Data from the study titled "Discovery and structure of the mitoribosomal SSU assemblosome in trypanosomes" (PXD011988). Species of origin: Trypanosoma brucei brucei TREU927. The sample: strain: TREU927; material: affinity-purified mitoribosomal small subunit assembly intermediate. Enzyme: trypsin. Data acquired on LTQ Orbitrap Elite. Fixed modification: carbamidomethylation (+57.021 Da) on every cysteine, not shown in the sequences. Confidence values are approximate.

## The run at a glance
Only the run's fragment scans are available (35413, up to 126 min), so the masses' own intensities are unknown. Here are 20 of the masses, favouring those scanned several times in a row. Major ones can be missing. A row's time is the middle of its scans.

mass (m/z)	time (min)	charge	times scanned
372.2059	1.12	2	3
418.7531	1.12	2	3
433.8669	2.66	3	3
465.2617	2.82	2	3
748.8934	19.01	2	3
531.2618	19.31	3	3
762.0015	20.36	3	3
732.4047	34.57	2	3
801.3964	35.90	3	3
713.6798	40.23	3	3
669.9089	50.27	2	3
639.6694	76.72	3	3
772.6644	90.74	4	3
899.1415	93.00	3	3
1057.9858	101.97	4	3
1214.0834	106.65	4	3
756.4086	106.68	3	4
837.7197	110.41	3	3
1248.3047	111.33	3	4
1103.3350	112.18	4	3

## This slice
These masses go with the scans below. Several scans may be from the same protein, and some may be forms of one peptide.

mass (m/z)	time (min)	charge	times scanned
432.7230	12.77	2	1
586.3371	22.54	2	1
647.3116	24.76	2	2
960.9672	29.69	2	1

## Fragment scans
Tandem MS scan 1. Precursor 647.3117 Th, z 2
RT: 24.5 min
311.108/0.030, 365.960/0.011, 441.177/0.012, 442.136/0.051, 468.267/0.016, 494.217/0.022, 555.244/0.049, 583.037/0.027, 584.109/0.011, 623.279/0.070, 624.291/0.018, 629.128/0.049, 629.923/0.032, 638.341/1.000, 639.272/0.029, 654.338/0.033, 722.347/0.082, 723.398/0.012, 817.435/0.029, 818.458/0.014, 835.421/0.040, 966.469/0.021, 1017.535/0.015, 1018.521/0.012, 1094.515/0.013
Peak assignments: 494.217 = y4 | 623.279 = y5 | 722.347 = y6 | 835.421 = y7 | 966.469 = y8 | 1094.515 = y9 | 817.435 = y7-H2O | 441.177 = b4-H2O | 555.244 = b5-NH3 | 654.338 = b6-NH3 | 624.291 = y5+i
Best candidate: QAQMLVESMEK (prob. 99%)

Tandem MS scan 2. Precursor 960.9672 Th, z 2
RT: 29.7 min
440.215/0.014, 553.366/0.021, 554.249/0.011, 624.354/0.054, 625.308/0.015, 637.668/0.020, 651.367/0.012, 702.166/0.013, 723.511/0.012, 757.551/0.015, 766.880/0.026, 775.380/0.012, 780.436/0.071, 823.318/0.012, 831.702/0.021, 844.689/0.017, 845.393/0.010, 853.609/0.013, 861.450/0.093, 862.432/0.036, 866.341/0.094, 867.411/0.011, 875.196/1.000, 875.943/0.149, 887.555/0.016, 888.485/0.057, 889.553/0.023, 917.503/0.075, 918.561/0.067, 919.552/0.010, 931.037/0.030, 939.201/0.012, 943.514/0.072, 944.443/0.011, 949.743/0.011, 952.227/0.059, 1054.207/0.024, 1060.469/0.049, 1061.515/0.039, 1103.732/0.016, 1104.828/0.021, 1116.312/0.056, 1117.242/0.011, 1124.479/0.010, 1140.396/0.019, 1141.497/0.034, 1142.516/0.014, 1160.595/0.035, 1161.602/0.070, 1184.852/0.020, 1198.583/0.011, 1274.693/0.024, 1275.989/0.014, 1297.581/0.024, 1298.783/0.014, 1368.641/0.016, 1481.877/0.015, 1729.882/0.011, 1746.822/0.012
Peak assignments: 624.354 = y5 | 780.436 = y7 | 917.503 = y8 | 1160.595 = y10 | 1161.602 = y10+i
Best candidate: CVEEELGWHGVALQHR picked at isotope +1 (prob. 85%) or anything else (prob. 15%)

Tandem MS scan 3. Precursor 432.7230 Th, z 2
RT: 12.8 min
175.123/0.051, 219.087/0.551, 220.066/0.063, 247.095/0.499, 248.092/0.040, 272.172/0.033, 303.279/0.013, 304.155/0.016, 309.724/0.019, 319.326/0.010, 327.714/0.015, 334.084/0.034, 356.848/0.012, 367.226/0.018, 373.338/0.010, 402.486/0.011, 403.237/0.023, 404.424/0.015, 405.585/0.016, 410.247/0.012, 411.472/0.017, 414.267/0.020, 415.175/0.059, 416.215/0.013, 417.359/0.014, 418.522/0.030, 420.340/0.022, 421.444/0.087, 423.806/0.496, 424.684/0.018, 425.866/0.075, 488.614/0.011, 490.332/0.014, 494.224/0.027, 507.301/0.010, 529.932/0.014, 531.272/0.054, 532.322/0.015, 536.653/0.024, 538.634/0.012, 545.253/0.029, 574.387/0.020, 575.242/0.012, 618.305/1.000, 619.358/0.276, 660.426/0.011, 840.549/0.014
Peak assignments: 175.123 = y1 | 272.172 = y2 | 531.272 = y4 | 618.305 = y5 | 415.175 = y3-NH3 | 575.242 = b5-H2O
Best candidate: FVSVCPR (prob. 98%)

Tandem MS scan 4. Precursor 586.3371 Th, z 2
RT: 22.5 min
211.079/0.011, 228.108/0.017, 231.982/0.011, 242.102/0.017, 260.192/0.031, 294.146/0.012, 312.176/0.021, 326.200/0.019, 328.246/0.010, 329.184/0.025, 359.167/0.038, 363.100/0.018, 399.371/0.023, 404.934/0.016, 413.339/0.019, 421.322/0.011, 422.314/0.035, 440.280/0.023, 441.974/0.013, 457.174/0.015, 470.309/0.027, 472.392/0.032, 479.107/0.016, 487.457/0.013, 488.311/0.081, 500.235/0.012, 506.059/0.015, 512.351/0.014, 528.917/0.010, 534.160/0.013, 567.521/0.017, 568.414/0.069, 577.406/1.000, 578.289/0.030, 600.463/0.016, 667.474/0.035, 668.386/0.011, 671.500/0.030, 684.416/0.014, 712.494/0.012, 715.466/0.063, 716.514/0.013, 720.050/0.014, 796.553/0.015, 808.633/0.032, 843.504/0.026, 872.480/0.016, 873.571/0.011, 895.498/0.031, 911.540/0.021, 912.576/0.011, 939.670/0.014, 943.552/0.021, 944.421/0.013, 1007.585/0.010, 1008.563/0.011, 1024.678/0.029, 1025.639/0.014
Peak assignments: 260.192 = y2 | 488.311 = y4 | 843.504 = y7 | 329.184 = b3 | 470.309 = y4-H2O | 1025.639 = y9-H2O | 1007.585 = b9-H2O | 1008.563 = b9-NH3
Best candidate: QSIQQVEVLK (prob. 90%)

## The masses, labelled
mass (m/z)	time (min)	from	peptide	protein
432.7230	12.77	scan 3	FVSVCPR	SAM-dependent MTase RsmB/NOP-type domain-containing protein (Q381D3)
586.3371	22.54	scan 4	QSIQQVEVLK	28H13.350
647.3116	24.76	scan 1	QAQMLVESMEK	Tb06.4F7.280
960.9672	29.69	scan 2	CVEEELGWHGVALQHR picked at isotope +1	Uncharacterized protein (Q389N4)